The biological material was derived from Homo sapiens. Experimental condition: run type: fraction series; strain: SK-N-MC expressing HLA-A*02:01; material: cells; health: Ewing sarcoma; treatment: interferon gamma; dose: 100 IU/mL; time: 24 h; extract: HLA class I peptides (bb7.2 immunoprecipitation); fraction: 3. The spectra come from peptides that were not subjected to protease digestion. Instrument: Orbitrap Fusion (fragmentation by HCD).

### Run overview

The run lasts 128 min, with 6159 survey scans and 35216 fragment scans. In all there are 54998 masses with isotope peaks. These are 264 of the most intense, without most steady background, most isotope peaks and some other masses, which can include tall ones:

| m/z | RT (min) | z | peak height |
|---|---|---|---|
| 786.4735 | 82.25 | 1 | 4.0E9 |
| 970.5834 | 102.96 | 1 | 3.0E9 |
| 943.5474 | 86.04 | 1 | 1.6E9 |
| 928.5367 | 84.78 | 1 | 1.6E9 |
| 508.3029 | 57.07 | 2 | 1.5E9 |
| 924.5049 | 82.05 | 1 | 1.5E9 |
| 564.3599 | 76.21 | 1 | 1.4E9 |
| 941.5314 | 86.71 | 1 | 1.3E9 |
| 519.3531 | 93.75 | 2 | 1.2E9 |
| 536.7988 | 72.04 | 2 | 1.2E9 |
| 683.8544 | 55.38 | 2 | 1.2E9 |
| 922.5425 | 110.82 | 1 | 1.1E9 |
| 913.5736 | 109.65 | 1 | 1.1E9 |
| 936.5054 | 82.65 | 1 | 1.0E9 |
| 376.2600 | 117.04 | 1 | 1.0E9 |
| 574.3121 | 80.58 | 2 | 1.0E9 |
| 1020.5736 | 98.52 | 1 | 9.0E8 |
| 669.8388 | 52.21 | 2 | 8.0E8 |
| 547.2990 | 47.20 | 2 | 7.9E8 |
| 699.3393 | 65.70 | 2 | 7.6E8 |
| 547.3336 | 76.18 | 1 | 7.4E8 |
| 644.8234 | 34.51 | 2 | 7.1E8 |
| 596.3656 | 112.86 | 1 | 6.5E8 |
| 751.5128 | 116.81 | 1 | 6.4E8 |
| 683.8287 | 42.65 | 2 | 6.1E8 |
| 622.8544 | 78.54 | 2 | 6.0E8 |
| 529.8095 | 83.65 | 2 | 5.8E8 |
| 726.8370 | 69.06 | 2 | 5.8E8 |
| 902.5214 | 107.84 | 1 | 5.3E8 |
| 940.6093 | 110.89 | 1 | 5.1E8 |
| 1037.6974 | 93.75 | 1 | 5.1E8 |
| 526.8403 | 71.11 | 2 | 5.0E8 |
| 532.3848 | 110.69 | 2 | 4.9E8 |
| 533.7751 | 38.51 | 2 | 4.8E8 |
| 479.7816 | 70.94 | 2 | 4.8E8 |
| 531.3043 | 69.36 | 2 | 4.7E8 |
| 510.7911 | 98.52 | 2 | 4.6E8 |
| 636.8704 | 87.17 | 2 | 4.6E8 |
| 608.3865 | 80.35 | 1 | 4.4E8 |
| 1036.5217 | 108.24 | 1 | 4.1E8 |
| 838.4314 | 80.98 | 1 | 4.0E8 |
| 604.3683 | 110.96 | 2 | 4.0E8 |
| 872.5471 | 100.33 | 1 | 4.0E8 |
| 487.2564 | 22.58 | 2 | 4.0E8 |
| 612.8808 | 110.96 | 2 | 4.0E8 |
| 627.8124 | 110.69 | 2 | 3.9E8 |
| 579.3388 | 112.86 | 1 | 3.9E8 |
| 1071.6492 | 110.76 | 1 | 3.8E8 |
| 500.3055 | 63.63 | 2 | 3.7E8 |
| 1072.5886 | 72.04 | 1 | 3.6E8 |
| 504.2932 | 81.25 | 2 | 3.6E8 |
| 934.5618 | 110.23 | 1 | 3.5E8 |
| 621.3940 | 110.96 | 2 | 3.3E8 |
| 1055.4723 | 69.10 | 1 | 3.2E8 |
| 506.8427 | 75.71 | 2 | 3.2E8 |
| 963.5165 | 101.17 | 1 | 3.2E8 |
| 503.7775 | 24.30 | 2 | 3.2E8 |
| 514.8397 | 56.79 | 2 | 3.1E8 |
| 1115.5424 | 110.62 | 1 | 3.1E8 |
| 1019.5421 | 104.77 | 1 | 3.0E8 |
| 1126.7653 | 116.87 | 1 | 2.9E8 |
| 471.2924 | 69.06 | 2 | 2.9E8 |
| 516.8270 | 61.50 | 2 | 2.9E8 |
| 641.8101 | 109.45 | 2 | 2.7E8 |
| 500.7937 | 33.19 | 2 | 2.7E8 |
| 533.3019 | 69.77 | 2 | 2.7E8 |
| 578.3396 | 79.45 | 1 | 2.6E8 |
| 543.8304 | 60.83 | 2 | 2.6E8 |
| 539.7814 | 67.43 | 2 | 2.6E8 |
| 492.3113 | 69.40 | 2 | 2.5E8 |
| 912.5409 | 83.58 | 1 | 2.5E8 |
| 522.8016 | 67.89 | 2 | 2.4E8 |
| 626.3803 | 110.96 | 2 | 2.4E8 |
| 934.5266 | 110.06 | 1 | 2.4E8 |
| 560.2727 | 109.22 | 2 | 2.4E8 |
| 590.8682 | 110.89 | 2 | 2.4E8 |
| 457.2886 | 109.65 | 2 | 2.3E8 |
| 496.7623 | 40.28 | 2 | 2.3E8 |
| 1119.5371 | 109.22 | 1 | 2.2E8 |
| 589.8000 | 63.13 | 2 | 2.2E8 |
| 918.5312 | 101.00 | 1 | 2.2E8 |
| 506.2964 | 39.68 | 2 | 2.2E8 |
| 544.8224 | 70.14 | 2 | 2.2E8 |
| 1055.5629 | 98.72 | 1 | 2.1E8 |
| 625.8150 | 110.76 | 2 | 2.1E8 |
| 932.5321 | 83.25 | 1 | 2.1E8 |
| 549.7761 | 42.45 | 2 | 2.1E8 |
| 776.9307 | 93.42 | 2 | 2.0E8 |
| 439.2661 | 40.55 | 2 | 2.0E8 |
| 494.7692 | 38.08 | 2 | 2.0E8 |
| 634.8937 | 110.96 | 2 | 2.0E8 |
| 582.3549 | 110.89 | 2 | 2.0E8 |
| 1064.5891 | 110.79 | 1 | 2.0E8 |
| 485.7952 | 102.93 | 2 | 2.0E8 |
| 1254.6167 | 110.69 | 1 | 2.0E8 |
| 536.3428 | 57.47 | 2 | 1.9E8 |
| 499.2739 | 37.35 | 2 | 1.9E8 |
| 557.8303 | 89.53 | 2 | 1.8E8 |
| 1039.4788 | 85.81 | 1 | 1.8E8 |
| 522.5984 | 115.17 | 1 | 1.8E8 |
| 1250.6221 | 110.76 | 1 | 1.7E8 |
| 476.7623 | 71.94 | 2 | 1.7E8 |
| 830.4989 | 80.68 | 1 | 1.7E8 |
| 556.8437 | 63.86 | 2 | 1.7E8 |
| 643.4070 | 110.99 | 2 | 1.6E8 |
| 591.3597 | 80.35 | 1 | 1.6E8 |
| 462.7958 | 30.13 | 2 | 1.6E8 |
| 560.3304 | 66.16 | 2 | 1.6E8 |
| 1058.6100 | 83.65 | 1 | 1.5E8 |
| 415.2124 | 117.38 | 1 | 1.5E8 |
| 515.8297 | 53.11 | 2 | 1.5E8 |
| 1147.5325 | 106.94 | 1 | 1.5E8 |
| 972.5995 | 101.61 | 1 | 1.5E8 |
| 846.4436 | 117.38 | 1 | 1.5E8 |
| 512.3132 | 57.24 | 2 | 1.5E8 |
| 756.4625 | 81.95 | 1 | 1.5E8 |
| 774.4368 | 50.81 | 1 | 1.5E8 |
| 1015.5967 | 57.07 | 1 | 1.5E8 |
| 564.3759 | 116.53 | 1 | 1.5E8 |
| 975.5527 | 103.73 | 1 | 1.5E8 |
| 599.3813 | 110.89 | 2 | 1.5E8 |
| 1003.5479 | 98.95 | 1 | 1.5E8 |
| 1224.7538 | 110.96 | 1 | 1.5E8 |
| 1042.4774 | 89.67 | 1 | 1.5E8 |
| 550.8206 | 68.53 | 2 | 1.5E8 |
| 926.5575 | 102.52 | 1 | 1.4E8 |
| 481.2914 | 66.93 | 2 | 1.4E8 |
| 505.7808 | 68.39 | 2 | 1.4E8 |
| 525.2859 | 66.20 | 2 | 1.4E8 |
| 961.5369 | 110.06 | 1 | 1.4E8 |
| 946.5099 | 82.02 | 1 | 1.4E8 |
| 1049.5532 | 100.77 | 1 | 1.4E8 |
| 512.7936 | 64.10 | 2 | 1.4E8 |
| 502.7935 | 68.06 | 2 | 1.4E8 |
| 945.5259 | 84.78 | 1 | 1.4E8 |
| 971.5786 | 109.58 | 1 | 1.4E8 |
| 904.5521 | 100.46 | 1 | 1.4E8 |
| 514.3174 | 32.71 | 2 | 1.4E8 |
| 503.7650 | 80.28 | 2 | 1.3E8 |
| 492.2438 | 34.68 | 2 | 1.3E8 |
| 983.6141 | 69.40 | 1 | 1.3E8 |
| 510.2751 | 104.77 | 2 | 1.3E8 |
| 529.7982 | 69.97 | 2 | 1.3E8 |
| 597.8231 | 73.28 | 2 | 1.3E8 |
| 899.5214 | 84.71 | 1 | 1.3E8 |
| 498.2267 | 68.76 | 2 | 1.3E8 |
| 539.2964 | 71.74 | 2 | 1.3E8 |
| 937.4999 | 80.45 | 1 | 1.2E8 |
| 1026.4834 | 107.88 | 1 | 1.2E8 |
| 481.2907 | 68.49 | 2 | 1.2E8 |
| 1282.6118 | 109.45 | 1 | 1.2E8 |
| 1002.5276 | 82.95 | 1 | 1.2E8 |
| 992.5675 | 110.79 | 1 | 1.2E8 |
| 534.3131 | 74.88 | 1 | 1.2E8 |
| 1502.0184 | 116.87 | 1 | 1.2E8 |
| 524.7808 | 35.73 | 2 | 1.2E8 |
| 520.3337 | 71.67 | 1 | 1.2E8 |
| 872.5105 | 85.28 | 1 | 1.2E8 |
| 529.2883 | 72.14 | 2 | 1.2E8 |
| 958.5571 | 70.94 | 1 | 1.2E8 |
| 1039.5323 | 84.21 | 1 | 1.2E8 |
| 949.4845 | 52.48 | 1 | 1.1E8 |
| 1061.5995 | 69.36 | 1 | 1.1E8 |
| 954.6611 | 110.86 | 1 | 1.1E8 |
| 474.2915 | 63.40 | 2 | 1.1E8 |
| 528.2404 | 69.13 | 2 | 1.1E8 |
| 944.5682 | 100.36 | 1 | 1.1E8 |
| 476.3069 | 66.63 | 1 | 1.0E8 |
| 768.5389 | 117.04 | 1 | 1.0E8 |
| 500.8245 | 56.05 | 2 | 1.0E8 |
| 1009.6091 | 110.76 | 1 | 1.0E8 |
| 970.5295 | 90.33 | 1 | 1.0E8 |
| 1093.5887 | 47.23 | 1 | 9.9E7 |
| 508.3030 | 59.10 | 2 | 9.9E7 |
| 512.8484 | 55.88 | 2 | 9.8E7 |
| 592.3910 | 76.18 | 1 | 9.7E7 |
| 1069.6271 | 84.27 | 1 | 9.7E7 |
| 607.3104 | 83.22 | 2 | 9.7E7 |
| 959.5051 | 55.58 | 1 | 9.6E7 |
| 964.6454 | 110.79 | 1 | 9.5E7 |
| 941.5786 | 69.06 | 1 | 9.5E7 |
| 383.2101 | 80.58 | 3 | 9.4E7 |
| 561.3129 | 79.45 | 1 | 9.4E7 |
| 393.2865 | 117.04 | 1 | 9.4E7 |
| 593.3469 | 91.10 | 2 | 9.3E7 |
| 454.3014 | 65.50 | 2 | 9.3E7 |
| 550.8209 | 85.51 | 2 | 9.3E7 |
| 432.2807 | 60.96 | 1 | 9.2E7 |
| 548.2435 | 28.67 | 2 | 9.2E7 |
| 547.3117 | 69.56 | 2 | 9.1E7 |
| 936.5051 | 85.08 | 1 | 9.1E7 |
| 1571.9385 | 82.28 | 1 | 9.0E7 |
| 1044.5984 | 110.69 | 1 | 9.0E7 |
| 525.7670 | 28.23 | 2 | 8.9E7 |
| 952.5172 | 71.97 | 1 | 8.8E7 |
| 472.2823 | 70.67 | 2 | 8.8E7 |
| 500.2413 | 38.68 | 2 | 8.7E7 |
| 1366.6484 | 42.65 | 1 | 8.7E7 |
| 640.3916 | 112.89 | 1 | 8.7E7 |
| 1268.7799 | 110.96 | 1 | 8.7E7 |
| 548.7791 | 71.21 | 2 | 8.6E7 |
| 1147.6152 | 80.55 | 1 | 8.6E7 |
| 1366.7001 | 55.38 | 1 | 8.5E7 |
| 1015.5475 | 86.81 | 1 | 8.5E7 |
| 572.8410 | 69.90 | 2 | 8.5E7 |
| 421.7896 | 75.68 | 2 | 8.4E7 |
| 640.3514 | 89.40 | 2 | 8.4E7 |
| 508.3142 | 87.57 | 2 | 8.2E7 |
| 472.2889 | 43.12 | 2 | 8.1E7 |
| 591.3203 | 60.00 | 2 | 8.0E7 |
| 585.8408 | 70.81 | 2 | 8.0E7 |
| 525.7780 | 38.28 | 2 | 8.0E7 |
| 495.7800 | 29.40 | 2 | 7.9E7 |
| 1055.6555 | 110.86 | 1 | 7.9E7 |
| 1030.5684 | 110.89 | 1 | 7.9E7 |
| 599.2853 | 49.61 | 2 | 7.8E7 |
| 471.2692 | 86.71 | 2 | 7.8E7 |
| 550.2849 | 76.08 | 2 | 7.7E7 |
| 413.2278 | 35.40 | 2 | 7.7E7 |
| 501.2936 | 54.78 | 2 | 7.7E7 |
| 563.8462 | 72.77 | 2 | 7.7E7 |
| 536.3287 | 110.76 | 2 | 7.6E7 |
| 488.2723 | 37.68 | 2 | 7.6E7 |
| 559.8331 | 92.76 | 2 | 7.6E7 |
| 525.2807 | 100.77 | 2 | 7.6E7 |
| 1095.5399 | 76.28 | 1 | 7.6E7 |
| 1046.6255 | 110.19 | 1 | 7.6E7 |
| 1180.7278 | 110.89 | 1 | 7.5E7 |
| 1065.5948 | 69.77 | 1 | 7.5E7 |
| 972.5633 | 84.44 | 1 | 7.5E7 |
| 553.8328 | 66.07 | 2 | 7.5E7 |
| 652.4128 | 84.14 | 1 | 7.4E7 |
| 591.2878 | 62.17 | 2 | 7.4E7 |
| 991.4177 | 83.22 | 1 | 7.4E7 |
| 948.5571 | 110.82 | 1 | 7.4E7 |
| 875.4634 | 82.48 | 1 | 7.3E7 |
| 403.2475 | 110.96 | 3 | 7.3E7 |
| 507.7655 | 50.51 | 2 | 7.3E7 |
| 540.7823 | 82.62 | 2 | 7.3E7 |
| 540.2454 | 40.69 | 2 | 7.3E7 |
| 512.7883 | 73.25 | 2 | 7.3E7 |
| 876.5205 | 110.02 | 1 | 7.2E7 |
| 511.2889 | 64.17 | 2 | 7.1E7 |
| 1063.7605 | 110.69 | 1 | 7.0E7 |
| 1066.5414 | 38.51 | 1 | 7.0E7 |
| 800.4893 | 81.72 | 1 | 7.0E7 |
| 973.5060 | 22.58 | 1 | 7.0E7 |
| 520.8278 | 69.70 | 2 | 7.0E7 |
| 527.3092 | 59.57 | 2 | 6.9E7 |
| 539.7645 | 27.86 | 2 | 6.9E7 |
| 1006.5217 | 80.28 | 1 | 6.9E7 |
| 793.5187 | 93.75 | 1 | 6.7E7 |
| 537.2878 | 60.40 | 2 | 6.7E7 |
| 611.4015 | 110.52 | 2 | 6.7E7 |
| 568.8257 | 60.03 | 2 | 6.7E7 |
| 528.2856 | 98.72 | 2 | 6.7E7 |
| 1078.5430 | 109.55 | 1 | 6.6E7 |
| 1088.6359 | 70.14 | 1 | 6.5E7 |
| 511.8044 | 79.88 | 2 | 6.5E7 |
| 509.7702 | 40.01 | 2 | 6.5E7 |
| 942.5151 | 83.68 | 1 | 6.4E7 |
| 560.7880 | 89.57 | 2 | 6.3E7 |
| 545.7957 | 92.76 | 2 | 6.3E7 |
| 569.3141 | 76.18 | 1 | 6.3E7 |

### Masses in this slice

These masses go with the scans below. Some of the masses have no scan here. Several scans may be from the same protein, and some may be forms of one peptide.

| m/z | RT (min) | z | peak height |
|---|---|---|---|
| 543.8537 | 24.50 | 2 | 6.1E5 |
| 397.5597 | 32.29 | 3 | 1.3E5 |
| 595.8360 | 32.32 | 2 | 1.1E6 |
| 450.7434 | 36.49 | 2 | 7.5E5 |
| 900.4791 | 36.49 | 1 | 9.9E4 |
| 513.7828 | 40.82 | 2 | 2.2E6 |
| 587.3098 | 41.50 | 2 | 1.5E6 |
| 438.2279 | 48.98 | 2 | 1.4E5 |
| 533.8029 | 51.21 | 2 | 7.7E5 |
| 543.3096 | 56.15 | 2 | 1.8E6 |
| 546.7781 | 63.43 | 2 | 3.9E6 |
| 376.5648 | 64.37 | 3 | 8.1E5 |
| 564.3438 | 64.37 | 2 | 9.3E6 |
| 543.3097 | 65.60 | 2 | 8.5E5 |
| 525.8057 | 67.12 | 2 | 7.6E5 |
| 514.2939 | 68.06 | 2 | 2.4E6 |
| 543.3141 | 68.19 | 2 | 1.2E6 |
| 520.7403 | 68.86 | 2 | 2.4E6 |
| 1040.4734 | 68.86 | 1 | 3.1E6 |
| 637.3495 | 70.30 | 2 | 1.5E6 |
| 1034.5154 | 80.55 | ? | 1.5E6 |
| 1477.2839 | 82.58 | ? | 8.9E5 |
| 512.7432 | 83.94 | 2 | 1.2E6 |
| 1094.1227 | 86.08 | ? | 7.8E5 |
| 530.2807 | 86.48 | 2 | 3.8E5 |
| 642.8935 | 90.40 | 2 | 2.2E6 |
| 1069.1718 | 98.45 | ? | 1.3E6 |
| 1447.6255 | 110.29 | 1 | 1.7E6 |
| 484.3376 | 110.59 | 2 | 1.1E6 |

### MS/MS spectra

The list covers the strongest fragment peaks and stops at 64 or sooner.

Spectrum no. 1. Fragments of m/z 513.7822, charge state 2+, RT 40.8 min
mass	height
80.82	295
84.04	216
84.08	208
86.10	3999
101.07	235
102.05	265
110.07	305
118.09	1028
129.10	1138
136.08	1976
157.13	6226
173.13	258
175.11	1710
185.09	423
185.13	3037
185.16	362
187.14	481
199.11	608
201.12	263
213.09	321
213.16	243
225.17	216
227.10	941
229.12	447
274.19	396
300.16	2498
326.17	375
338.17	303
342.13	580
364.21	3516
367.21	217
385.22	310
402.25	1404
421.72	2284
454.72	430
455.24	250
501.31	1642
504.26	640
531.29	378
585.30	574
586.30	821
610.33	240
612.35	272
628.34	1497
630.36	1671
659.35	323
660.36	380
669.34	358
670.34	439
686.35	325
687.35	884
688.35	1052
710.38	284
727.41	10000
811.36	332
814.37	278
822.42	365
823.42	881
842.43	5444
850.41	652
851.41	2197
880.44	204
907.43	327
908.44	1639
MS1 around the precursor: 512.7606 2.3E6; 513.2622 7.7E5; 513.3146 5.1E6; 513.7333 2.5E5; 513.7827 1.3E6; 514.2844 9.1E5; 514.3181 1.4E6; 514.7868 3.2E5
ID: AIDPEVQRV
Estimated confidence: 0.99
Source protein: Testin (TES, Q9UGI8)
Ion assignments:
- immonium E-18, 84.04
- immonium L/I, 86.10
- immonium Q, 101.07
- immonium E, 102.05
- y1, 118.09
- a2, 157.13
- int(DP-28), 185.09
- b2, 185.13
- int(PE-28), 199.11
- int(ID-28), 201.12
- int(DP), 213.09
- int(PE), 227.10
- int(ID), 229.12
- y2, 274.19
- b3, 300.16
- int(IDP), 326.17
- int(DPE), 342.13
- y6(2+), 364.21
- y3-17, 385.22
- y3, 402.25
- y7(2+), 421.72
- b8(2+), 455.24
- y4, 501.31
- int(PEVQR), 610.33
- y5-18, 612.35
- y5, 630.36
- y6-17, 710.38
- y6, 727.41
- y7, 842.43

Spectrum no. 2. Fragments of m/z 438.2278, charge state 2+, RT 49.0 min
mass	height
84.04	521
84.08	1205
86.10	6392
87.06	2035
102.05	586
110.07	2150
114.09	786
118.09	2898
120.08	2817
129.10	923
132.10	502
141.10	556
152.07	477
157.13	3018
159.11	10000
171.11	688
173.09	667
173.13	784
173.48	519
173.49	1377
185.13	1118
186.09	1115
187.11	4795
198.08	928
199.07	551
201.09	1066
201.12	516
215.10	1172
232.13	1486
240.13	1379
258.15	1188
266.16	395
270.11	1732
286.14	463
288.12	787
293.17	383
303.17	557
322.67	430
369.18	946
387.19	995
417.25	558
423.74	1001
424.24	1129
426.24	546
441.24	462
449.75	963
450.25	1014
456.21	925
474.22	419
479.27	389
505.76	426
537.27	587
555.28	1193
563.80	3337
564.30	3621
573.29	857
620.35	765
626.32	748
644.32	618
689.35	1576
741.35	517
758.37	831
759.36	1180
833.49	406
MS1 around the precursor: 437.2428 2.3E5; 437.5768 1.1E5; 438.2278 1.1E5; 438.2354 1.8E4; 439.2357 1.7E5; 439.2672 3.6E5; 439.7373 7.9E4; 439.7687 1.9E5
ID: GVTESGLNV
Estimated confidence: 0.65
Alternatives: TPSTSVAGGV (0.25)
Ion assignments (top candidate):
- immonium E-18, 84.04
- immonium L/I, 86.10
- immonium N, 87.06
- immonium E, 102.05
- y1, 118.09
- a2, 129.10
- y2-17, 215.10
- y2, 232.13
- b3-18, 240.13
- b3, 258.15
- b4-18, 369.18
- b4, 387.19
- b5-18, 456.21
- b5, 474.22
- b7-18, 626.32
- b7, 644.32
- b8-17, 741.35
- b8, 758.37

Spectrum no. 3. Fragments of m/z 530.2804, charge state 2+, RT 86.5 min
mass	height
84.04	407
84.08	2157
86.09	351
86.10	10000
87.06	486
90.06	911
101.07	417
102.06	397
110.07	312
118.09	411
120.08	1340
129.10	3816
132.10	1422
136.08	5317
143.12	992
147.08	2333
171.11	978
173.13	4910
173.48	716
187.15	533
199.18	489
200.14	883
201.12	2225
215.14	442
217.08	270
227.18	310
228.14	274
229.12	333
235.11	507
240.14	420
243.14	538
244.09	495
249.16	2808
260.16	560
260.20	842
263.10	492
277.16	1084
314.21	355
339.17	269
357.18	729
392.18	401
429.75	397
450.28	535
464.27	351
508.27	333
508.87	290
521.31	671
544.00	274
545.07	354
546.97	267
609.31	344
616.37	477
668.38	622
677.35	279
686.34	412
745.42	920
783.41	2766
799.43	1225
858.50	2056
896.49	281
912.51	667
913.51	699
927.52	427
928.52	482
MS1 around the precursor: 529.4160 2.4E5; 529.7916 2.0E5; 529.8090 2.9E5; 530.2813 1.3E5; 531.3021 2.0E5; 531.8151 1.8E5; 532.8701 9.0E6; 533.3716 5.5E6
ID: YLDFAKFGV
Estimated confidence: 0.99
Source protein: Heparan sulfate 2-O-sulfotransferase 1 (HS2ST1, Q7LGA3)
Ion assignments:
- immonium K-17, 84.08
- immonium L/I, 86.10
- y1, 118.09
- immonium F, 120.08
- immonium Y, 136.08
- a2, 249.16
- b2, 277.16
- b3, 392.18
- y4, 450.28
- y5, 521.31
- y6, 668.38
- y7, 783.41
- y8, 896.49
Probable co-eluting peptide: AVIDTEGLLGA, charge 2, m/z 529.79; its peaks: y1 90.06, y2 147.08, b2 171.11, y3 260.16, b7 686.34, b8 799.43, b9 912.51

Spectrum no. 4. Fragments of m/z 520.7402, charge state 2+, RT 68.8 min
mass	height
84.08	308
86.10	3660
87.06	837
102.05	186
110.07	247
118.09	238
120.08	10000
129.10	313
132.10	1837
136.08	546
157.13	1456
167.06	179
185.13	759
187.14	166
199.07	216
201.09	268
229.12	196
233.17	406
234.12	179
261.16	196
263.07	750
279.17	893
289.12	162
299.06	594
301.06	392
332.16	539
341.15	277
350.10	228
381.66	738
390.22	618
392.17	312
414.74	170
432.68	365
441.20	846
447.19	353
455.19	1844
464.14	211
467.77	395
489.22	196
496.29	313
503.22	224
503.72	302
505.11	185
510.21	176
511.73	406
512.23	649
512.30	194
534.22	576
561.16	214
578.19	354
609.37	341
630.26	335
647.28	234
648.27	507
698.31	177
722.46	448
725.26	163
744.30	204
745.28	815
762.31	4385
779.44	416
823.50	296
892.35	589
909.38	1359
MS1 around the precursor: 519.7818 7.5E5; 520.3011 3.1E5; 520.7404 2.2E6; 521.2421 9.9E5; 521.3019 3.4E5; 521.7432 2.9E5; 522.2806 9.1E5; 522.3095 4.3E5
ID: AIM(ox)DSNNFL
Estimated confidence: 0.99
Source protein: O-phosphoseryl-tRNA(Sec) selenium transferase (SEPSECS, Q9HD40)
Ion assignments:
- immonium L/I, 86.10
- immonium N, 87.06
- immonium F, 120.08
- y1, 132.10
- a2, 157.13
- b2, 185.13
- y2-18, 261.16
- int(M(ox)D), 263.07
- y2, 279.17
- b3, 332.16
- int(M(ox)DS), 350.10
- b4, 447.19
- int(M(ox)DSN), 464.14
- p-18(2+), 511.73
- p-17(2+), 512.23
- b5, 534.22
- b6-18, 630.26
- b6, 648.27
- b7-64, 698.31
- b7-18, 744.30
- b7-17, 745.28
- b7, 762.31
- b8-17, 892.35
- b8, 909.38

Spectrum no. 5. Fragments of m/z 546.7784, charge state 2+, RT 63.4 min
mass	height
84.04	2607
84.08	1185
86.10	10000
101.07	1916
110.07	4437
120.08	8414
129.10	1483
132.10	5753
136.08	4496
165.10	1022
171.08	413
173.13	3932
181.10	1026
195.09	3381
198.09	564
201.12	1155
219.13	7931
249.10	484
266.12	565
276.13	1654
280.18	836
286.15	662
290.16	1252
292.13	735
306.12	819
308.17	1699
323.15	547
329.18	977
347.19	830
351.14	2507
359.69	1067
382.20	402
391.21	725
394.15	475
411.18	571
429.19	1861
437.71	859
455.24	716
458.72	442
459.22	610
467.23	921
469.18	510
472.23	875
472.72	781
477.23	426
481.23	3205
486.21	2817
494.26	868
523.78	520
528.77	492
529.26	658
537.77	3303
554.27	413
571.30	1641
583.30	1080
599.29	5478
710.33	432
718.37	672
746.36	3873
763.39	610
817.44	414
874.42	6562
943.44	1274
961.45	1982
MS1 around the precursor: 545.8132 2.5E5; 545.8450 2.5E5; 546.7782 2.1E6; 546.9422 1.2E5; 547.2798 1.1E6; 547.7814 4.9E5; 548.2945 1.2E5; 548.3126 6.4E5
ID: YQHGIFQSI
Estimated confidence: 0.99
Source protein: tRNA dimethylallyltransferase (TRIT1, Q9H3H1)
Ion assignments:
- immonium Q-17, 84.04
- immonium L/I, 86.10
- immonium Q, 101.07
- immonium H, 110.07
- immonium F, 120.08
- y1, 132.10
- immonium Y, 136.08
- int(HG), 195.09
- y2-18, 201.12
- y2, 219.13
- int(QH), 266.12
- int(FQ), 276.13
- b2, 292.13
- int(HGI), 308.17
- int(QHG), 323.15
- y3-18, 329.18
- y3, 347.19
- b3-18, 411.18
- b3, 429.19
- b7(2+), 437.71
- int(HGIF), 455.24
- b4-17, 469.18
- b8-18(2+), 472.23
- b8-17(2+), 472.72
- y4-17, 477.23
- b8(2+), 481.23
- b4, 486.21
- y4, 494.26
- p-18(2+), 537.77
- a5, 571.30
- b5, 599.29
- a6, 718.37
- b6, 746.36
- b7, 874.42
- b8-18, 943.44
- b8, 961.45

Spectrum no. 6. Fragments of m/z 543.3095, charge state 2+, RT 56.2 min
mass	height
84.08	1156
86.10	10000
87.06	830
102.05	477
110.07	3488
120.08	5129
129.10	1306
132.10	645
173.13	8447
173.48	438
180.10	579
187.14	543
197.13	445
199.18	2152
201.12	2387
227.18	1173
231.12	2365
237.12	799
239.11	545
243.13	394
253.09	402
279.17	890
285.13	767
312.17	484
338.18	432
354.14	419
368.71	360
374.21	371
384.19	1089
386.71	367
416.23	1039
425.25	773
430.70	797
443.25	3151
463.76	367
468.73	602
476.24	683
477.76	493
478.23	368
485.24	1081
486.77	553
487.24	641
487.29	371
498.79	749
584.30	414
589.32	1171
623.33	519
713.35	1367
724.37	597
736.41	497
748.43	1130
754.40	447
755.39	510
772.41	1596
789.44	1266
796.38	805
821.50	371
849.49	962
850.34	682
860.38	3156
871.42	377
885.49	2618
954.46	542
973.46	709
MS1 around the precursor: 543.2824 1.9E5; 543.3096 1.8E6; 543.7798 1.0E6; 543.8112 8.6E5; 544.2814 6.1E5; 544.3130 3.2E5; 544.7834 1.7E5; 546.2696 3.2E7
ID: SLHERILFA
Estimated confidence: 0.99
Source protein: Kinesin-like protein KIF1A (KIF1A, Q12756)
Ion assignments:
- immonium L/I, 86.10
- immonium E, 102.05
- immonium H, 110.07
- immonium F, 120.08
- a2, 173.13
- int(IL-28), 199.18
- b2, 201.12
- int(IL), 227.18
- y2, 237.12
- b5(2+), 312.17
- b3, 338.18
- b6(2+), 368.71
- b7(2+), 425.25
- y7(2+), 443.25
- b8(2+), 498.79
- b5, 623.33
- b6, 736.41
- y6, 748.43
- a7, 821.50
- b7, 849.49
- y7, 885.49

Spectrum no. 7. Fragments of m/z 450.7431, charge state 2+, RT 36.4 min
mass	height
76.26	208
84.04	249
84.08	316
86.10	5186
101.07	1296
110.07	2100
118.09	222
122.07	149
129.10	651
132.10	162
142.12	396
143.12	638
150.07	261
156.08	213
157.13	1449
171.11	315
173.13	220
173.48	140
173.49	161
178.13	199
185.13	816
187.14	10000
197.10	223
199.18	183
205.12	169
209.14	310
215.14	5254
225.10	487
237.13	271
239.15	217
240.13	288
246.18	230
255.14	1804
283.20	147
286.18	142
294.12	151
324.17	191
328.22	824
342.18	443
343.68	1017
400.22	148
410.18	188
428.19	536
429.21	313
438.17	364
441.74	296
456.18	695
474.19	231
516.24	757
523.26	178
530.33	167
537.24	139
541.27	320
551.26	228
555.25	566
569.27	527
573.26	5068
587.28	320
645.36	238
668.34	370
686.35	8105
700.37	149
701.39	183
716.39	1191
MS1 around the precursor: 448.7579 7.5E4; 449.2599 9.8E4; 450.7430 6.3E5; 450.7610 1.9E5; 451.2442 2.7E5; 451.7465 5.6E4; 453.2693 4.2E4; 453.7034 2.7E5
ID: TLIGSSSHV
Estimated confidence: 0.99
Source protein: NBPF family member NBPF1 (NBPF1, Q3BBV0) (or a close relative)
Ion assignments:
- immonium L/I, 86.10
- immonium H, 110.07
- y1, 118.09
- int(IG-28), 143.12
- int(IG), 171.11
- a2, 187.14
- int(SH-28), 197.10
- b2, 215.14
- int(SH), 225.10
- y2-18, 237.13
- y2, 255.14
- y3-18, 324.17
- b3, 328.22
- y3, 342.18
- y7(2+), 343.68
- y8(2+), 400.22
- y4, 429.21
- p-18(2+), 441.74
- y5, 516.24
- y6-18, 555.25
- y6, 573.26
- y7-18, 668.34
- y7, 686.35

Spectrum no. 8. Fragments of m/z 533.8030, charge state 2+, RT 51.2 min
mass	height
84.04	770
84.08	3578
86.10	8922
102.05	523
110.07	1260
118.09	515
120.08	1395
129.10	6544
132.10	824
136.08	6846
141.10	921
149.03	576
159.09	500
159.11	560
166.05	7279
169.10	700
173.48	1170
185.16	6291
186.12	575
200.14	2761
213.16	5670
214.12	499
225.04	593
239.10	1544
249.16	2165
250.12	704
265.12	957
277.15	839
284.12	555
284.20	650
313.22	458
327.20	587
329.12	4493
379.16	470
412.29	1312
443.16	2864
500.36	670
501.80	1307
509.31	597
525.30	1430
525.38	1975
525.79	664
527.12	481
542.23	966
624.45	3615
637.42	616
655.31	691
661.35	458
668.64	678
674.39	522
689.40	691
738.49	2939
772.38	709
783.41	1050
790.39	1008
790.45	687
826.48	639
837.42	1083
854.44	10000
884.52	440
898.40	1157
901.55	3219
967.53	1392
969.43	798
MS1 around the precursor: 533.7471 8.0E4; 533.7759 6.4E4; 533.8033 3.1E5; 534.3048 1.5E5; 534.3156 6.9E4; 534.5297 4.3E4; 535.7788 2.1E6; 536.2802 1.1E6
ID: VLAKIVNYM(ox)
Estimated confidence: 0.99
Source protein: Transcription initiation factor IIE subunit beta (GTF2E2, P29084)
Ion assignments:
- immonium K-17, 84.08
- immonium L/I, 86.10
- y1-64, 102.05
- immonium Y, 136.08
- y1, 166.05
- a2, 185.16
- int(VN-28), 186.12
- int(AK), 200.14
- b2, 213.16
- int(VN), 214.12
- y2-64, 265.12
- b3, 284.20
- int(LAK), 313.22
- int(IVN), 327.20
- y2, 329.12
- y3-64, 379.16
- b4, 412.29
- y3, 443.16
- p-64(2+), 501.80
- b5, 525.38
- y4, 542.23
- b6, 624.45
- y5, 655.31
- b7, 738.49
- y6, 783.41
- y7-17, 837.42
- y7, 854.44
- b8-17, 884.52
- b8, 901.55
- y8, 967.53

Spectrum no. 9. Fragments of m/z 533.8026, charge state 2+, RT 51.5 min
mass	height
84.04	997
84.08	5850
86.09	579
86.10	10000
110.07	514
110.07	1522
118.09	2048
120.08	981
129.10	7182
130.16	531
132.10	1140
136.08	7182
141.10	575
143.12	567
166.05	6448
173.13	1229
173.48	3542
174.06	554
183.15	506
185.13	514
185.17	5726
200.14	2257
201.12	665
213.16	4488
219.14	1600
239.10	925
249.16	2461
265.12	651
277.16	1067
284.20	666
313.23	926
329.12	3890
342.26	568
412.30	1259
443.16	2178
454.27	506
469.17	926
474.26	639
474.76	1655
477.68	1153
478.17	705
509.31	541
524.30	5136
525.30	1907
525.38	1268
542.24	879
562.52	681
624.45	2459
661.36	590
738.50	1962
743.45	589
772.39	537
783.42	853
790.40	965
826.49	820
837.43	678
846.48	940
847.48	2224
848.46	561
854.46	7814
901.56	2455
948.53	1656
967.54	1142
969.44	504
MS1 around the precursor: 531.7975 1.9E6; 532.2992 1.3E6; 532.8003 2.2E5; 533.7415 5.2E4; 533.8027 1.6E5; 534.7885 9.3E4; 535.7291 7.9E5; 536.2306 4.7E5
Same precursor as scan 8 and at about the same time. The peaks in common include scan 8's b8, y1, y2, y3, y4, y6, y7 and y8.
ID: VLAKIVNYM(ox)
Estimated confidence: 0.99
Source protein: Transcription initiation factor IIE subunit beta (GTF2E2, P29084)
Ion assignments:
- immonium K-17, 84.08
- immonium L/I, 86.10
- immonium Y, 136.08
- y1, 166.05
- int(LA), 185.13
- a2, 185.17
- int(AK), 200.14
- b2, 213.16
- y2-64, 265.12
- b3, 284.20
- int(LAK), 313.23
- y2, 329.12
- b4, 412.30
- y3, 443.16
- p-17(2+), 525.30
- b5, 525.38
- y4, 542.24
- b6, 624.45
- b7, 738.50
- y6, 783.42
- y7-17, 837.43
- y7, 854.46
- b8, 901.56
- y8, 967.54

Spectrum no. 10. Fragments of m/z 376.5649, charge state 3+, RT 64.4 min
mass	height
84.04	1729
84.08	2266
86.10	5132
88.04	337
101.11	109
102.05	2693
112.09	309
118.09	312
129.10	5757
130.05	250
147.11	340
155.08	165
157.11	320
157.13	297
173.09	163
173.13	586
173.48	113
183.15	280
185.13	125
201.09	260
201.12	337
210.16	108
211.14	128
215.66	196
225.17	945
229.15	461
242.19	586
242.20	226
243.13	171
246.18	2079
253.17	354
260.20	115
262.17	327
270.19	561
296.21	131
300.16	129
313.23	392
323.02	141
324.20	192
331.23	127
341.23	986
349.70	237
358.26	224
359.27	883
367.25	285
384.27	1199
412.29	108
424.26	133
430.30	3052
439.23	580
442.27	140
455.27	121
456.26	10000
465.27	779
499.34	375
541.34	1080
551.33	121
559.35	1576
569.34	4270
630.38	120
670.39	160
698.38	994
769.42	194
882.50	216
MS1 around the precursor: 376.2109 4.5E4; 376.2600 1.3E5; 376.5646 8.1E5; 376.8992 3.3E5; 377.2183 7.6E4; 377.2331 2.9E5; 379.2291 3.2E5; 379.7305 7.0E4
ID: RLADLEALKV
Estimated confidence: 0.99
Source protein: Ribonuclease H2 subunit A (RNASEH2A, O75792)
Ion assignments:
- immonium E-18, 84.04
- immonium K-17, 84.08
- immonium L/I, 86.10
- immonium D, 88.04
- immonium K, 101.11
- immonium E, 102.05
- immonium R-17, 112.09
- y1, 118.09
- int(LA-28), 157.13
- int(EA-28), 173.09
- int(LA), 185.13
- int(EA), 201.09
- y4(2+), 215.66
- y2-17, 229.15
- int(LK), 242.19
- a2, 242.20
- int(LE), 243.13
- y2, 246.18
- b2-17, 253.17
- b2, 270.19
- int(LAD), 300.16
- a3, 313.23
- b3-17, 324.20
- b3, 341.23
- b6(2+), 349.70
- y3, 359.27
- y4-18, 412.29
- y4, 430.30
- b4-17, 439.23
- int(EALK), 442.27
- b4, 456.26
- y5-18, 541.34
- b5-18, 551.33
- y5, 559.35
- b5, 569.34
- a6, 670.39
- b6, 698.38
- b7, 769.42
- b8, 882.50

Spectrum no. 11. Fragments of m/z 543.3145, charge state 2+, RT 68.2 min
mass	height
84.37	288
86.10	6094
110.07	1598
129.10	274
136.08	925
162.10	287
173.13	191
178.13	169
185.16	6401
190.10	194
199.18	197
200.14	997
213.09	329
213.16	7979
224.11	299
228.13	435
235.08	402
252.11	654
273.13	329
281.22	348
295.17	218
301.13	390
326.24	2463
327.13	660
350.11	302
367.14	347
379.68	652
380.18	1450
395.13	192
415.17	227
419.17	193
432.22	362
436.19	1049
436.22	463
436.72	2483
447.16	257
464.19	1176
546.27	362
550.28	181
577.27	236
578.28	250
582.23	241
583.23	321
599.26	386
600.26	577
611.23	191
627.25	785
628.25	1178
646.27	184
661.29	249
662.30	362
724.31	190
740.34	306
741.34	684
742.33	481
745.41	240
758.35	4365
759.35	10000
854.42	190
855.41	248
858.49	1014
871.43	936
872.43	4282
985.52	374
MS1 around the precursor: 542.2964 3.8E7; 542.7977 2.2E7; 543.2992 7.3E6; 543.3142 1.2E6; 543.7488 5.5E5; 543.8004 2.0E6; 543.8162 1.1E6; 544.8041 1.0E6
ID: none found
Seems to contain ions of: VLLPDNHYL, charge 2, m/z 542.30; its peaks: b2 213.16, y2 295.17, b3 326.24, y3 432.22, y4 546.27, y5 661.29, y6 758.35, y7 871.43

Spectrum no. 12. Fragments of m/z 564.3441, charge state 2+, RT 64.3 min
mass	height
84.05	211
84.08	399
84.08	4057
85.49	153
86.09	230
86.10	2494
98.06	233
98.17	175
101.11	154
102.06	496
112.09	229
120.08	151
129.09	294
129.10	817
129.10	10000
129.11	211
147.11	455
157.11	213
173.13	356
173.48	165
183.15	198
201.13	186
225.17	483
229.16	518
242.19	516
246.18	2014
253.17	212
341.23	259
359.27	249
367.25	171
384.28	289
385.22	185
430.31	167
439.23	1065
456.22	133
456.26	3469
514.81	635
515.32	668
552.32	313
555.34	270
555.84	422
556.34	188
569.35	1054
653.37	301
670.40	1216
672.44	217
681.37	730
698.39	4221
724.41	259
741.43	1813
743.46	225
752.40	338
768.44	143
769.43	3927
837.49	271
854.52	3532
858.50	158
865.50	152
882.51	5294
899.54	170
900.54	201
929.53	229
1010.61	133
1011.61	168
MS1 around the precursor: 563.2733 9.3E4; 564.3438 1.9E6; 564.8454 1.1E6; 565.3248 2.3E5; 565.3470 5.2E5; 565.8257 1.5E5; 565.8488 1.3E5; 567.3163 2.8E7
Same neutral mass as scan 10, in a different charge state and at about the same time. Recurring here: scan 10's b4, b5, b6, b7, b8, y2, y3 and y4.
ID: RLADLEALKV
Estimated confidence: 0.99
Source protein: Ribonuclease H2 subunit A (RNASEH2A, O75792)
Ion assignments:
- immonium E-18, 84.05
- immonium K-17, 84.08
- immonium L/I, 86.10
- immonium K, 101.11
- immonium E, 102.06
- immonium R-17, 112.09
- y2-17, 229.16
- int(LK), 242.19
- y2, 246.18
- b2-17, 253.17
- b3, 341.23
- y3, 359.27
- b7(2+), 385.22
- y4, 430.31
- b4-17, 439.23
- b4, 456.26
- b5-17, 552.32
- p-18(2+), 555.34
- b5, 569.35
- a6, 670.40
- y6, 672.44
- b6-17, 681.37
- b6, 698.39
- a7, 741.43
- b7-17, 752.40
- b7, 769.43
- a8, 854.52
- y8, 858.50
- b8-17, 865.50
- b8, 882.51
- b9, 1010.61
- b9+i, 1011.61

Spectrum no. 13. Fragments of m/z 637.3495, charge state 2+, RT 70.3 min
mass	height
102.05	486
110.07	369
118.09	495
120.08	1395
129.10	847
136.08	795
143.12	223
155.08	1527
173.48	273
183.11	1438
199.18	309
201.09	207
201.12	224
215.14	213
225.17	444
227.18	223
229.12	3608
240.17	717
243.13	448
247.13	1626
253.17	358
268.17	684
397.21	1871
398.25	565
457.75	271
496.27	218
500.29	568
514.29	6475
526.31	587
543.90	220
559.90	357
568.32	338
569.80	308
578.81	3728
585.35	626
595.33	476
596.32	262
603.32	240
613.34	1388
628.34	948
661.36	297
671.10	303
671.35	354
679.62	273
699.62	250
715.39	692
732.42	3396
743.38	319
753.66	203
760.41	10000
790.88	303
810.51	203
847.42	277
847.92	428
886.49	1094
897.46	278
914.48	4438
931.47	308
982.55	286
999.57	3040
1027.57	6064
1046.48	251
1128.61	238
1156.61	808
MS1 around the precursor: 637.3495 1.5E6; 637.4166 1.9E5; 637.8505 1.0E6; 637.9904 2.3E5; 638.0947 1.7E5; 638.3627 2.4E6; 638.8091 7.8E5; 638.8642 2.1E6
ID: RLQQSFPGIEV
Estimated confidence: 0.99
Source protein: Ribonuclease H2 subunit A (RNASEH2A, O75792)
Ion assignments:
- immonium E, 102.05
- y1, 118.09
- immonium F, 120.08
- int(PG), 155.08
- int(IE-28), 215.14
- y2-18, 229.12
- int(IE), 243.13
- y2, 247.13
- b2-17, 253.17
- int(PGI), 268.17
- int(PGIE), 397.21
- b3, 398.25
- b8(2+), 457.75
- y5-18, 496.27
- y5, 514.29
- b4, 526.31
- b10-18(2+), 569.80
- b10(2+), 578.81
- a5, 585.35
- b5-18, 595.33
- b5-17, 596.32
- b5, 613.34
- p-18(2+), 628.34
- y6, 661.36
- a6, 732.42
- b6-17, 743.38
- b6, 760.41
- a8, 886.49
- b8-17, 897.46
- b8, 914.48
- a9, 999.57
- b9, 1027.57
- a10, 1128.61
- b10, 1156.61

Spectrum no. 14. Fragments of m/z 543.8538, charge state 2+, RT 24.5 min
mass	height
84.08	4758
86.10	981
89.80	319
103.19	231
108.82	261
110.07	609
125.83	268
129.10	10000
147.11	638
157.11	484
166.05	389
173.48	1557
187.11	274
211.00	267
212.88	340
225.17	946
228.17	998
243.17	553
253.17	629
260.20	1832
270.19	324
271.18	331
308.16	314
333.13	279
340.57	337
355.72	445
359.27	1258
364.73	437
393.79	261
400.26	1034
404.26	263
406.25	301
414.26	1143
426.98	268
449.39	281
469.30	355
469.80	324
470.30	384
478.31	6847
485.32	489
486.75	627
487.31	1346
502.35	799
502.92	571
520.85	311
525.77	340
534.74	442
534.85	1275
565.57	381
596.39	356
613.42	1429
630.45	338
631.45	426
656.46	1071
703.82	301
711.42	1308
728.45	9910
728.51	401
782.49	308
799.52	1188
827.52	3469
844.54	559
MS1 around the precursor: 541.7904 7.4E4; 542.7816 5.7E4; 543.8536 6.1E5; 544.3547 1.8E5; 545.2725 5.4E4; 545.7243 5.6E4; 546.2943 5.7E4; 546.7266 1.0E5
ID: RLKSKDVKL
Estimated confidence: 0.99
Source protein: Sorting nexin-5 (SNX5, Q9Y5X3)
Ion assignments:
- immonium K-17, 84.08
- immonium L/I, 86.10
- int(VK), 228.17
- y2-17, 243.17
- b2-17, 253.17
- y2, 260.20
- b2, 270.19
- b6-18(2+), 355.72
- y3, 359.27
- b6(2+), 364.73
- b7(2+), 414.26
- b8-18(2+), 469.30
- b8-17(2+), 469.80
- b8-17(2+)+i, 470.30
- b8(2+), 478.31
- b4, 485.32
- p-18(2+), 534.85
- b5-17, 596.39
- b5, 613.42
- b6-17, 711.42
- b6, 728.45
- a7, 799.52
- b7, 827.52

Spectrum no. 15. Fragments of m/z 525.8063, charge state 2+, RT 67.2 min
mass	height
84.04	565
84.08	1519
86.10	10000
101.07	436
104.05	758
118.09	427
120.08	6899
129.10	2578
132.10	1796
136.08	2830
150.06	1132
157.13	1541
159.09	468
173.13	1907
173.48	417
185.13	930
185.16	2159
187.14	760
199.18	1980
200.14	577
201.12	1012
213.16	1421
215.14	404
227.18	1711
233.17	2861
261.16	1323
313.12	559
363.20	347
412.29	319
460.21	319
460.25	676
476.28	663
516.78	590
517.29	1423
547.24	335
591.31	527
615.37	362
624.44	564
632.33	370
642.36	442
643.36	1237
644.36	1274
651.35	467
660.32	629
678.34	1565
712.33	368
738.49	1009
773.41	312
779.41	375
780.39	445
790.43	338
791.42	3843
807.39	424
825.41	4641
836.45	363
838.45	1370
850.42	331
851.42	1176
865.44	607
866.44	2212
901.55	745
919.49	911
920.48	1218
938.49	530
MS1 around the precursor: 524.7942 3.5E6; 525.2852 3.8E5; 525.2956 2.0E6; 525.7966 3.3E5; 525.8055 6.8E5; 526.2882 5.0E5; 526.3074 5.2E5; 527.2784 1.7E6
Relative to scan 9, this peptide measures about 15.99 Da lighter. The peaks in common include scan 9's b2, b4, b6, b7 and b8. Shifted by that mass: scan 9's y1 to 150.06, y2 to 313.12, y7 to 838.45.
ID: VLAKIVNYM
Estimated confidence: 0.99
Source protein: Transcription initiation factor IIE subunit beta (GTF2E2, P29084)
Ion assignments:
- immonium K-17, 84.08
- immonium L/I, 86.10
- immonium M, 104.05
- immonium Y, 136.08
- y1, 150.06
- a2, 185.16
- b2, 213.16
- y2, 313.12
- b4, 412.29
- b6, 624.44
- b7, 738.49
- y7, 838.45
- b8, 901.55

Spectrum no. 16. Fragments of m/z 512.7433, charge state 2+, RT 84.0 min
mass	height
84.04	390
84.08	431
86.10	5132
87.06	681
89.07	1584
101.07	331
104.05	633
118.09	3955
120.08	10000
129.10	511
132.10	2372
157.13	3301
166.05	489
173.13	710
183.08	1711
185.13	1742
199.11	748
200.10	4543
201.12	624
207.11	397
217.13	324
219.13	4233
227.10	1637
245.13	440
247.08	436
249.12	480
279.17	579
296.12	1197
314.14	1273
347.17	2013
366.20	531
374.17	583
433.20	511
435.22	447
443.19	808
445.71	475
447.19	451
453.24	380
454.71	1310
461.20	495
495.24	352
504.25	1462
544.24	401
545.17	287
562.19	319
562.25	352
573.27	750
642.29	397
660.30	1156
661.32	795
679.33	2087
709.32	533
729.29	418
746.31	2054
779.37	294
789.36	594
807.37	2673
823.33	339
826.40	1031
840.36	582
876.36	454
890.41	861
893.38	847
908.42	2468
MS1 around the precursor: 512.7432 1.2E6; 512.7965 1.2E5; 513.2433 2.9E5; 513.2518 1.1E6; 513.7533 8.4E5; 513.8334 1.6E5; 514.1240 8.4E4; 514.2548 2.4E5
Against scan 4, the neutral mass is about 15.99 Da lighter. Shared peaks include that scan's b2, y1 and y2. Shifted by that mass: scan 4's b7 to 746.31, b8 to 893.38.
ID: AIMDSNNFL
Estimated confidence: 0.99
Source protein: O-phosphoseryl-tRNA(Sec) selenium transferase (SEPSECS, Q9HD40)
Ion assignments:
- immonium L/I, 86.10
- immonium N, 87.06
- immonium M, 104.05
- immonium F, 120.08
- y1, 132.10
- a2, 157.13
- b2, 185.13
- y2, 279.17
- int(IMDS), 447.19
- y6, 709.32
- b7-17, 729.29
- b7, 746.31
- y7-17, 823.33
- y7, 840.36
- b8-17, 876.36
- b8, 893.38
Probable co-eluting peptide: AQFPESFTV, charge 2, m/z 513.25; its peaks: y1 118.09, b2 200.10, y2 219.13, b3 347.17, y3 366.20, y4 453.24, b5 573.27, b6 660.30, y6 679.33, b7 807.37, y7 826.40, b8 908.42

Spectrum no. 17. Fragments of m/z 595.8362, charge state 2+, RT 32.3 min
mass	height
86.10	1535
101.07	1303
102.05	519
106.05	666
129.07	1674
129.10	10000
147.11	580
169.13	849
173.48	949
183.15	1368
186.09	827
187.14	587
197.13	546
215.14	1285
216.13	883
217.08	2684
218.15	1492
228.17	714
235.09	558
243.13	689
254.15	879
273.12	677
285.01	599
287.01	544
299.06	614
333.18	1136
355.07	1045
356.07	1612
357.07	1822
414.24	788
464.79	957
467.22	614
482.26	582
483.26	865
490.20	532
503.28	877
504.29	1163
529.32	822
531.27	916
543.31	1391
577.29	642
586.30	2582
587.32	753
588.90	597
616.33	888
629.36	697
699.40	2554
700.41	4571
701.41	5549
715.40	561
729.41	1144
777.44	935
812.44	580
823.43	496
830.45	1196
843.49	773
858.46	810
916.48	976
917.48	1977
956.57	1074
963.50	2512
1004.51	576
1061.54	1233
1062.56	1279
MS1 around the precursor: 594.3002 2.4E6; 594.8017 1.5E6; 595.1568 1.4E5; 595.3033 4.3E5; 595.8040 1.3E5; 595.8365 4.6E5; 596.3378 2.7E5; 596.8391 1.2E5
ID: KVADSKTLLES
Estimated confidence: 0.99
Source protein: Ribonuclease H2 subunit A (RNASEH2A, O75792)
Ion assignments:
- immonium L/I, 86.10
- immonium E, 102.05
- y1, 106.05
- y2-18, 217.08
- b2, 228.17
- y2, 235.09
- b4, 414.24
- b5-18, 483.26
- b10(2+), 543.31
- p-17(2+), 587.32
- b6, 629.36
- y7, 777.44
- b8, 843.49
- b9, 956.57
- y9, 963.50
- y10, 1062.56

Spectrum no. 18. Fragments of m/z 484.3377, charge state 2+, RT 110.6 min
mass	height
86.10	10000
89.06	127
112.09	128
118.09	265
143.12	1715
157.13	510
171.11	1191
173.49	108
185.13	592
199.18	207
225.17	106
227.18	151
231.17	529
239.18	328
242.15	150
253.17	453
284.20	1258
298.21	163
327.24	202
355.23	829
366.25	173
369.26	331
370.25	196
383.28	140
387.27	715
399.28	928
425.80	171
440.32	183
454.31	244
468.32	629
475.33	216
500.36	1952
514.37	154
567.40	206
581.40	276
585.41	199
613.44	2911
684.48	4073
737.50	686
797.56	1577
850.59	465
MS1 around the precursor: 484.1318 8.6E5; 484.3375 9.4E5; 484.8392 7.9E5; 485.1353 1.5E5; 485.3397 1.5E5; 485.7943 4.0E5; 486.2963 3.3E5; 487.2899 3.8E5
ID: GILAILRVL
Estimated confidence: 0.99
Source protein: Huntingtin (HTT, P42858)
Ion assignments:
- immonium L/I, 86.10
- immonium R-17, 112.09
- a2, 143.12
- int(LA-28), 157.13
- b2, 171.11
- int(LA), 185.13
- int(IL-28), 199.18
- int(IL), 227.18
- y2, 231.17
- b3, 284.20
- int(ILA), 298.21
- a4, 327.24
- b4, 355.23
- b7(2+), 369.26
- y3-17, 370.25
- int(ILR), 383.28
- y3, 387.27
- y7(2+), 399.28
- a5, 440.32
- int(AILR), 454.31
- b5, 468.32
- p-18(2+), 475.33
- y4, 500.36
- b6, 581.40
- y5, 613.44
- y6, 684.48
- b7, 737.50
- y7, 797.56

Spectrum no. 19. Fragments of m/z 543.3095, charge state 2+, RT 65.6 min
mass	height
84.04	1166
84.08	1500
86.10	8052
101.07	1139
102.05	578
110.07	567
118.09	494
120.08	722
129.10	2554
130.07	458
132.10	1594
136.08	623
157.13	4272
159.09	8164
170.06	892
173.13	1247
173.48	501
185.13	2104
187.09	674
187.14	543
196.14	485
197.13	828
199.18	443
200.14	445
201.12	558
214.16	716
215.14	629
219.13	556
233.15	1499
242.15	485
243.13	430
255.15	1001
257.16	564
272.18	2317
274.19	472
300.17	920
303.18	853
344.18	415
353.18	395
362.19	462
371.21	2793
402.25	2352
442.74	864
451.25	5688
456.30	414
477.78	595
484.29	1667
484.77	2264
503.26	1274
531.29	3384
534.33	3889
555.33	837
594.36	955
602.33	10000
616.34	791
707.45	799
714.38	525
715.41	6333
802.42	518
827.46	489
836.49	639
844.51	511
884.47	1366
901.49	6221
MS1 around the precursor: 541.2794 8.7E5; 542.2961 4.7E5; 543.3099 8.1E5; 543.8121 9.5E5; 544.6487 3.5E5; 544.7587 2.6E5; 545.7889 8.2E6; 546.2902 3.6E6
ID: AIWLAEQRV
Estimated confidence: 0.99
Source protein: RanBP-type and C3HC4-type zinc finger-containing protein 1 (RBCK1, Q9BYM8)
Ion assignments:
- immonium E-18, 84.04
- immonium L/I, 86.10
- immonium Q, 101.07
- immonium E, 102.05
- y1, 118.09
- a2, 157.13
- immonium W, 159.09
- b2, 185.13
- y2-17, 257.16
- int(IW-28), 272.18
- y2, 274.19
- int(IW), 300.17
- b3, 371.21
- y3, 402.25
- y7-17(2+), 442.74
- y7(2+), 451.25
- a4, 456.30
- b4, 484.29
- b8(2+), 484.77
- y4, 531.29
- b5, 555.33
- y5, 602.33
- y6, 715.41
- y7-17, 884.47
- y7, 901.49

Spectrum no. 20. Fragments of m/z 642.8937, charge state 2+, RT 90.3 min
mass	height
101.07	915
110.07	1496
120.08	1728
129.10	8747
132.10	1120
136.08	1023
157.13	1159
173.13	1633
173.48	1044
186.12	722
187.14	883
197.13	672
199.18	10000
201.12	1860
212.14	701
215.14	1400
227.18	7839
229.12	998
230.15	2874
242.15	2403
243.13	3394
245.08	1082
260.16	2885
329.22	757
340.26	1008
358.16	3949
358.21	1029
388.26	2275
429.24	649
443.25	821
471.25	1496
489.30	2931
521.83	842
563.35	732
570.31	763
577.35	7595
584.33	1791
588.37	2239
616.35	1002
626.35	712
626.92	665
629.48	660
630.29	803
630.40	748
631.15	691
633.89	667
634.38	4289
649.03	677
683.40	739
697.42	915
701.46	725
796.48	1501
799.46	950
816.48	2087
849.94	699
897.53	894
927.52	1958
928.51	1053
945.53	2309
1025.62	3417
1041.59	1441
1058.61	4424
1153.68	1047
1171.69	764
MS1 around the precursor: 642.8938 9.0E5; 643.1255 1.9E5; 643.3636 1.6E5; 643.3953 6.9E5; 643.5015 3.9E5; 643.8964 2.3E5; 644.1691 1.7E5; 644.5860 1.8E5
ID: ILLEDIVTKQL
Estimated confidence: 0.99
Source protein: Huntingtin (HTT, P42858)
Ion assignments:
- immonium Q, 101.07
- y1, 132.10
- int(VT-28), 173.13
- a2, 199.18
- int(VT), 201.12
- int(TK-18), 212.14
- b2, 227.18
- int(DI), 229.12
- int(TK), 230.15
- y2-18, 242.15
- y2-17, 243.13
- int(ED), 245.08
- y2, 260.16
- int(VTK), 329.22
- b3, 340.26
- int(LED), 358.16
- int(TKQ), 358.21
- y3, 388.26
- int(DIVT), 429.24
- int(LLED), 471.25
- y4, 489.30
- b10(2+), 577.35
- b5, 584.33
- y5, 588.37
- p-18(2+), 633.89
- p-17(2+), 634.38
- b6, 697.42
- y6, 701.46
- b7, 796.48
- y7-17, 799.46
- y7, 816.48
- b8, 897.53
- y8-18, 927.52
- y8-17, 928.51
- y8, 945.53
- b9, 1025.62
- y9-17, 1041.59
- y9, 1058.61
- b10, 1153.68
- y10, 1171.69

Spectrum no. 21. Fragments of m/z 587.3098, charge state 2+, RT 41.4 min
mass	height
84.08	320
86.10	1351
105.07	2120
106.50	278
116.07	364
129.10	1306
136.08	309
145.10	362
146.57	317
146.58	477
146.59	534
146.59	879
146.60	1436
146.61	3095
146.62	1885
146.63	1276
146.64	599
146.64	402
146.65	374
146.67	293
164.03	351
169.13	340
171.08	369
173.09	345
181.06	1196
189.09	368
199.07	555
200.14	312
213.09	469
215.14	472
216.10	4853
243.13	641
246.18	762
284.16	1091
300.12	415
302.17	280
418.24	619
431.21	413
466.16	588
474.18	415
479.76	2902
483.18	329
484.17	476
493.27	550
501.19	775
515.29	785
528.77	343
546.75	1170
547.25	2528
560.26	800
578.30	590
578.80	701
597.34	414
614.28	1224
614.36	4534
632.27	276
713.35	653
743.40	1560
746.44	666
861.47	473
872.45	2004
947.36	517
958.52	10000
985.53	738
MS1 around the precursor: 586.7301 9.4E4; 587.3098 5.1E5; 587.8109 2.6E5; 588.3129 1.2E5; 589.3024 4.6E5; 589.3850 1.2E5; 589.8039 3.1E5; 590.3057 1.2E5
ID: STLEEPVGSRV
Estimated confidence: 0.99
Source protein: Zinc finger protein 212 (ZNF212, Q9UDV6)
Ion assignments:
- immonium L/I, 86.10
- b2-18, 171.08
- b2, 189.09
- b3-18, 284.16
- b3, 302.17
- y4, 418.24
- b4, 431.21
- y9(2+), 493.27
- b10(2+), 528.77
- b5, 560.26
- p-18(2+), 578.30
- p-17(2+), 578.80
- y6-17, 597.34
- y6, 614.36
- y7, 743.40
- y8, 872.45
- y9, 985.53

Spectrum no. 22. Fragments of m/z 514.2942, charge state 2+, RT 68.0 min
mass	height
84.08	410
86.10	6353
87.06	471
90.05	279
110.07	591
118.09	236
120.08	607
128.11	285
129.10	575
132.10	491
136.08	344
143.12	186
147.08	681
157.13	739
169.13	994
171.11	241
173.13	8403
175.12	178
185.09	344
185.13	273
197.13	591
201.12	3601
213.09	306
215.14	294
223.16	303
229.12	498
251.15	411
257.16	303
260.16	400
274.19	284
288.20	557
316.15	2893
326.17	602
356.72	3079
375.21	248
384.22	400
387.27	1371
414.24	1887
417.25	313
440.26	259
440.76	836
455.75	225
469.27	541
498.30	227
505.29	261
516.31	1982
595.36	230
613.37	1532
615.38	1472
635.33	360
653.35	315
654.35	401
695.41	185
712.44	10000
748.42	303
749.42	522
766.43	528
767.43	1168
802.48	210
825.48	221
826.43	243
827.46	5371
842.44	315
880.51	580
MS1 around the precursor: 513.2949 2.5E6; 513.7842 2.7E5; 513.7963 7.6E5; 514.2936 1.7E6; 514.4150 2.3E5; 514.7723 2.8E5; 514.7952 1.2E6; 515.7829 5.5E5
ID: SLDPVELRV
Estimated confidence: 0.99
Source protein: Metal transporter CNNM1 (CNNM1, Q9NRU3)
Ion assignments:
- immonium L/I, 86.10
- y1, 118.09
- int(PV-28), 169.13
- a2, 173.13
- int(DP-28), 185.09
- int(PV), 197.13
- b2, 201.12
- int(DP), 213.09
- int(LD), 229.12
- y2-17, 257.16
- y2, 274.19
- b3, 316.15
- int(LDP), 326.17
- y6(2+), 356.72
- y3, 387.27
- y7(2+), 414.24
- b8(2+), 455.75
- y4-18, 498.30
- p-18(2+), 505.29
- y4, 516.31
- int(PVELR), 595.36
- y5, 615.38
- y6-17, 695.41
- y6, 712.44
- y7, 827.46

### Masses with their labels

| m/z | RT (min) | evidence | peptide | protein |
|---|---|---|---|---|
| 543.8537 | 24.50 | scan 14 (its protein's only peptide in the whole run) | RLKSKDVKL | SNX5 (rests on one peptide) |
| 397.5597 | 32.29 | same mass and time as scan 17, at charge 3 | KVADSKTLLES | RNASEH2A |
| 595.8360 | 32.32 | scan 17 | KVADSKTLLES | RNASEH2A |
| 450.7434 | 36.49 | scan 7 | TLIGSSSHV | NBPF1 (or a close relative) |
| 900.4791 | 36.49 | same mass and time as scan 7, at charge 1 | TLIGSSSHV | NBPF1 (or a close relative) |
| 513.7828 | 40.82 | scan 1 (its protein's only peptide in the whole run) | AIDPEVQRV | TES (rests on one peptide) |
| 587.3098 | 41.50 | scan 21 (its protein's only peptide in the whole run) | STLEEPVGSRV | ZNF212 (rests on one peptide) |
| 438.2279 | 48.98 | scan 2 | GVTESGLNV (uncertain) | - |
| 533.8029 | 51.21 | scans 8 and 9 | VLAKIVNYM(ox) | GTF2E2 |
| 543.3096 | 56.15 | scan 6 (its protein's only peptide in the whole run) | SLHERILFA | KIF1A (rests on one peptide) |
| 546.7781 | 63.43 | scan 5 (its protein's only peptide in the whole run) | YQHGIFQSI | TRIT1 (rests on one peptide) |
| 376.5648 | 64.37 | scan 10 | RLADLEALKV | RNASEH2A |
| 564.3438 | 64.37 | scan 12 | RLADLEALKV | RNASEH2A |
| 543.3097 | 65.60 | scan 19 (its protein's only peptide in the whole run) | AIWLAEQRV | RBCK1 (rests on one peptide) |
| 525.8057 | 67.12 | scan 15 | VLAKIVNYM | GTF2E2 |
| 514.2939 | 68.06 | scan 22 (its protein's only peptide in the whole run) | SLDPVELRV | CNNM1 (rests on one peptide) |
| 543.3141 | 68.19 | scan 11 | unknown | - |
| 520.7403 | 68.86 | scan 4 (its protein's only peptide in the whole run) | AIM(ox)DSNNFL | SEPSECS (rests on one peptide) |
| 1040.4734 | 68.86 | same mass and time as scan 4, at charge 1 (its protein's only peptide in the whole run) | AIM(ox)DSNNFL | SEPSECS (rests on one peptide) |
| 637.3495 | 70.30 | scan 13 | RLQQSFPGIEV | RNASEH2A |
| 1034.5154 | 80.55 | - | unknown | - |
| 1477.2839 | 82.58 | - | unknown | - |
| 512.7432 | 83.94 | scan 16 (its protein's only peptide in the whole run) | AIMDSNNFL | SEPSECS (rests on one peptide) |
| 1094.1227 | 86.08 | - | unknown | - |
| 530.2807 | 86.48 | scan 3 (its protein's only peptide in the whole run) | YLDFAKFGV | HS2ST1 (rests on one peptide) |
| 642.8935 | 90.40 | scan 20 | ILLEDIVTKQL | HTT |
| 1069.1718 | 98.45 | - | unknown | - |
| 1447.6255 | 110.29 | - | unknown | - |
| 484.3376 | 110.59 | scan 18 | GILAILRVL | HTT |

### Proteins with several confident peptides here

- Scans 10, 12, 13 and 17: 3 peptides of Ribonuclease H2 subunit A (RNASEH2A, O75792). These scans cover residues 56-74 and 152-162 of its 299 residues.
- Scans 18 and 20: 2 peptides of Huntingtin (HTT, P42858). These scans cover residues 1675-1683 and 1750-1760 of its 3142 residues.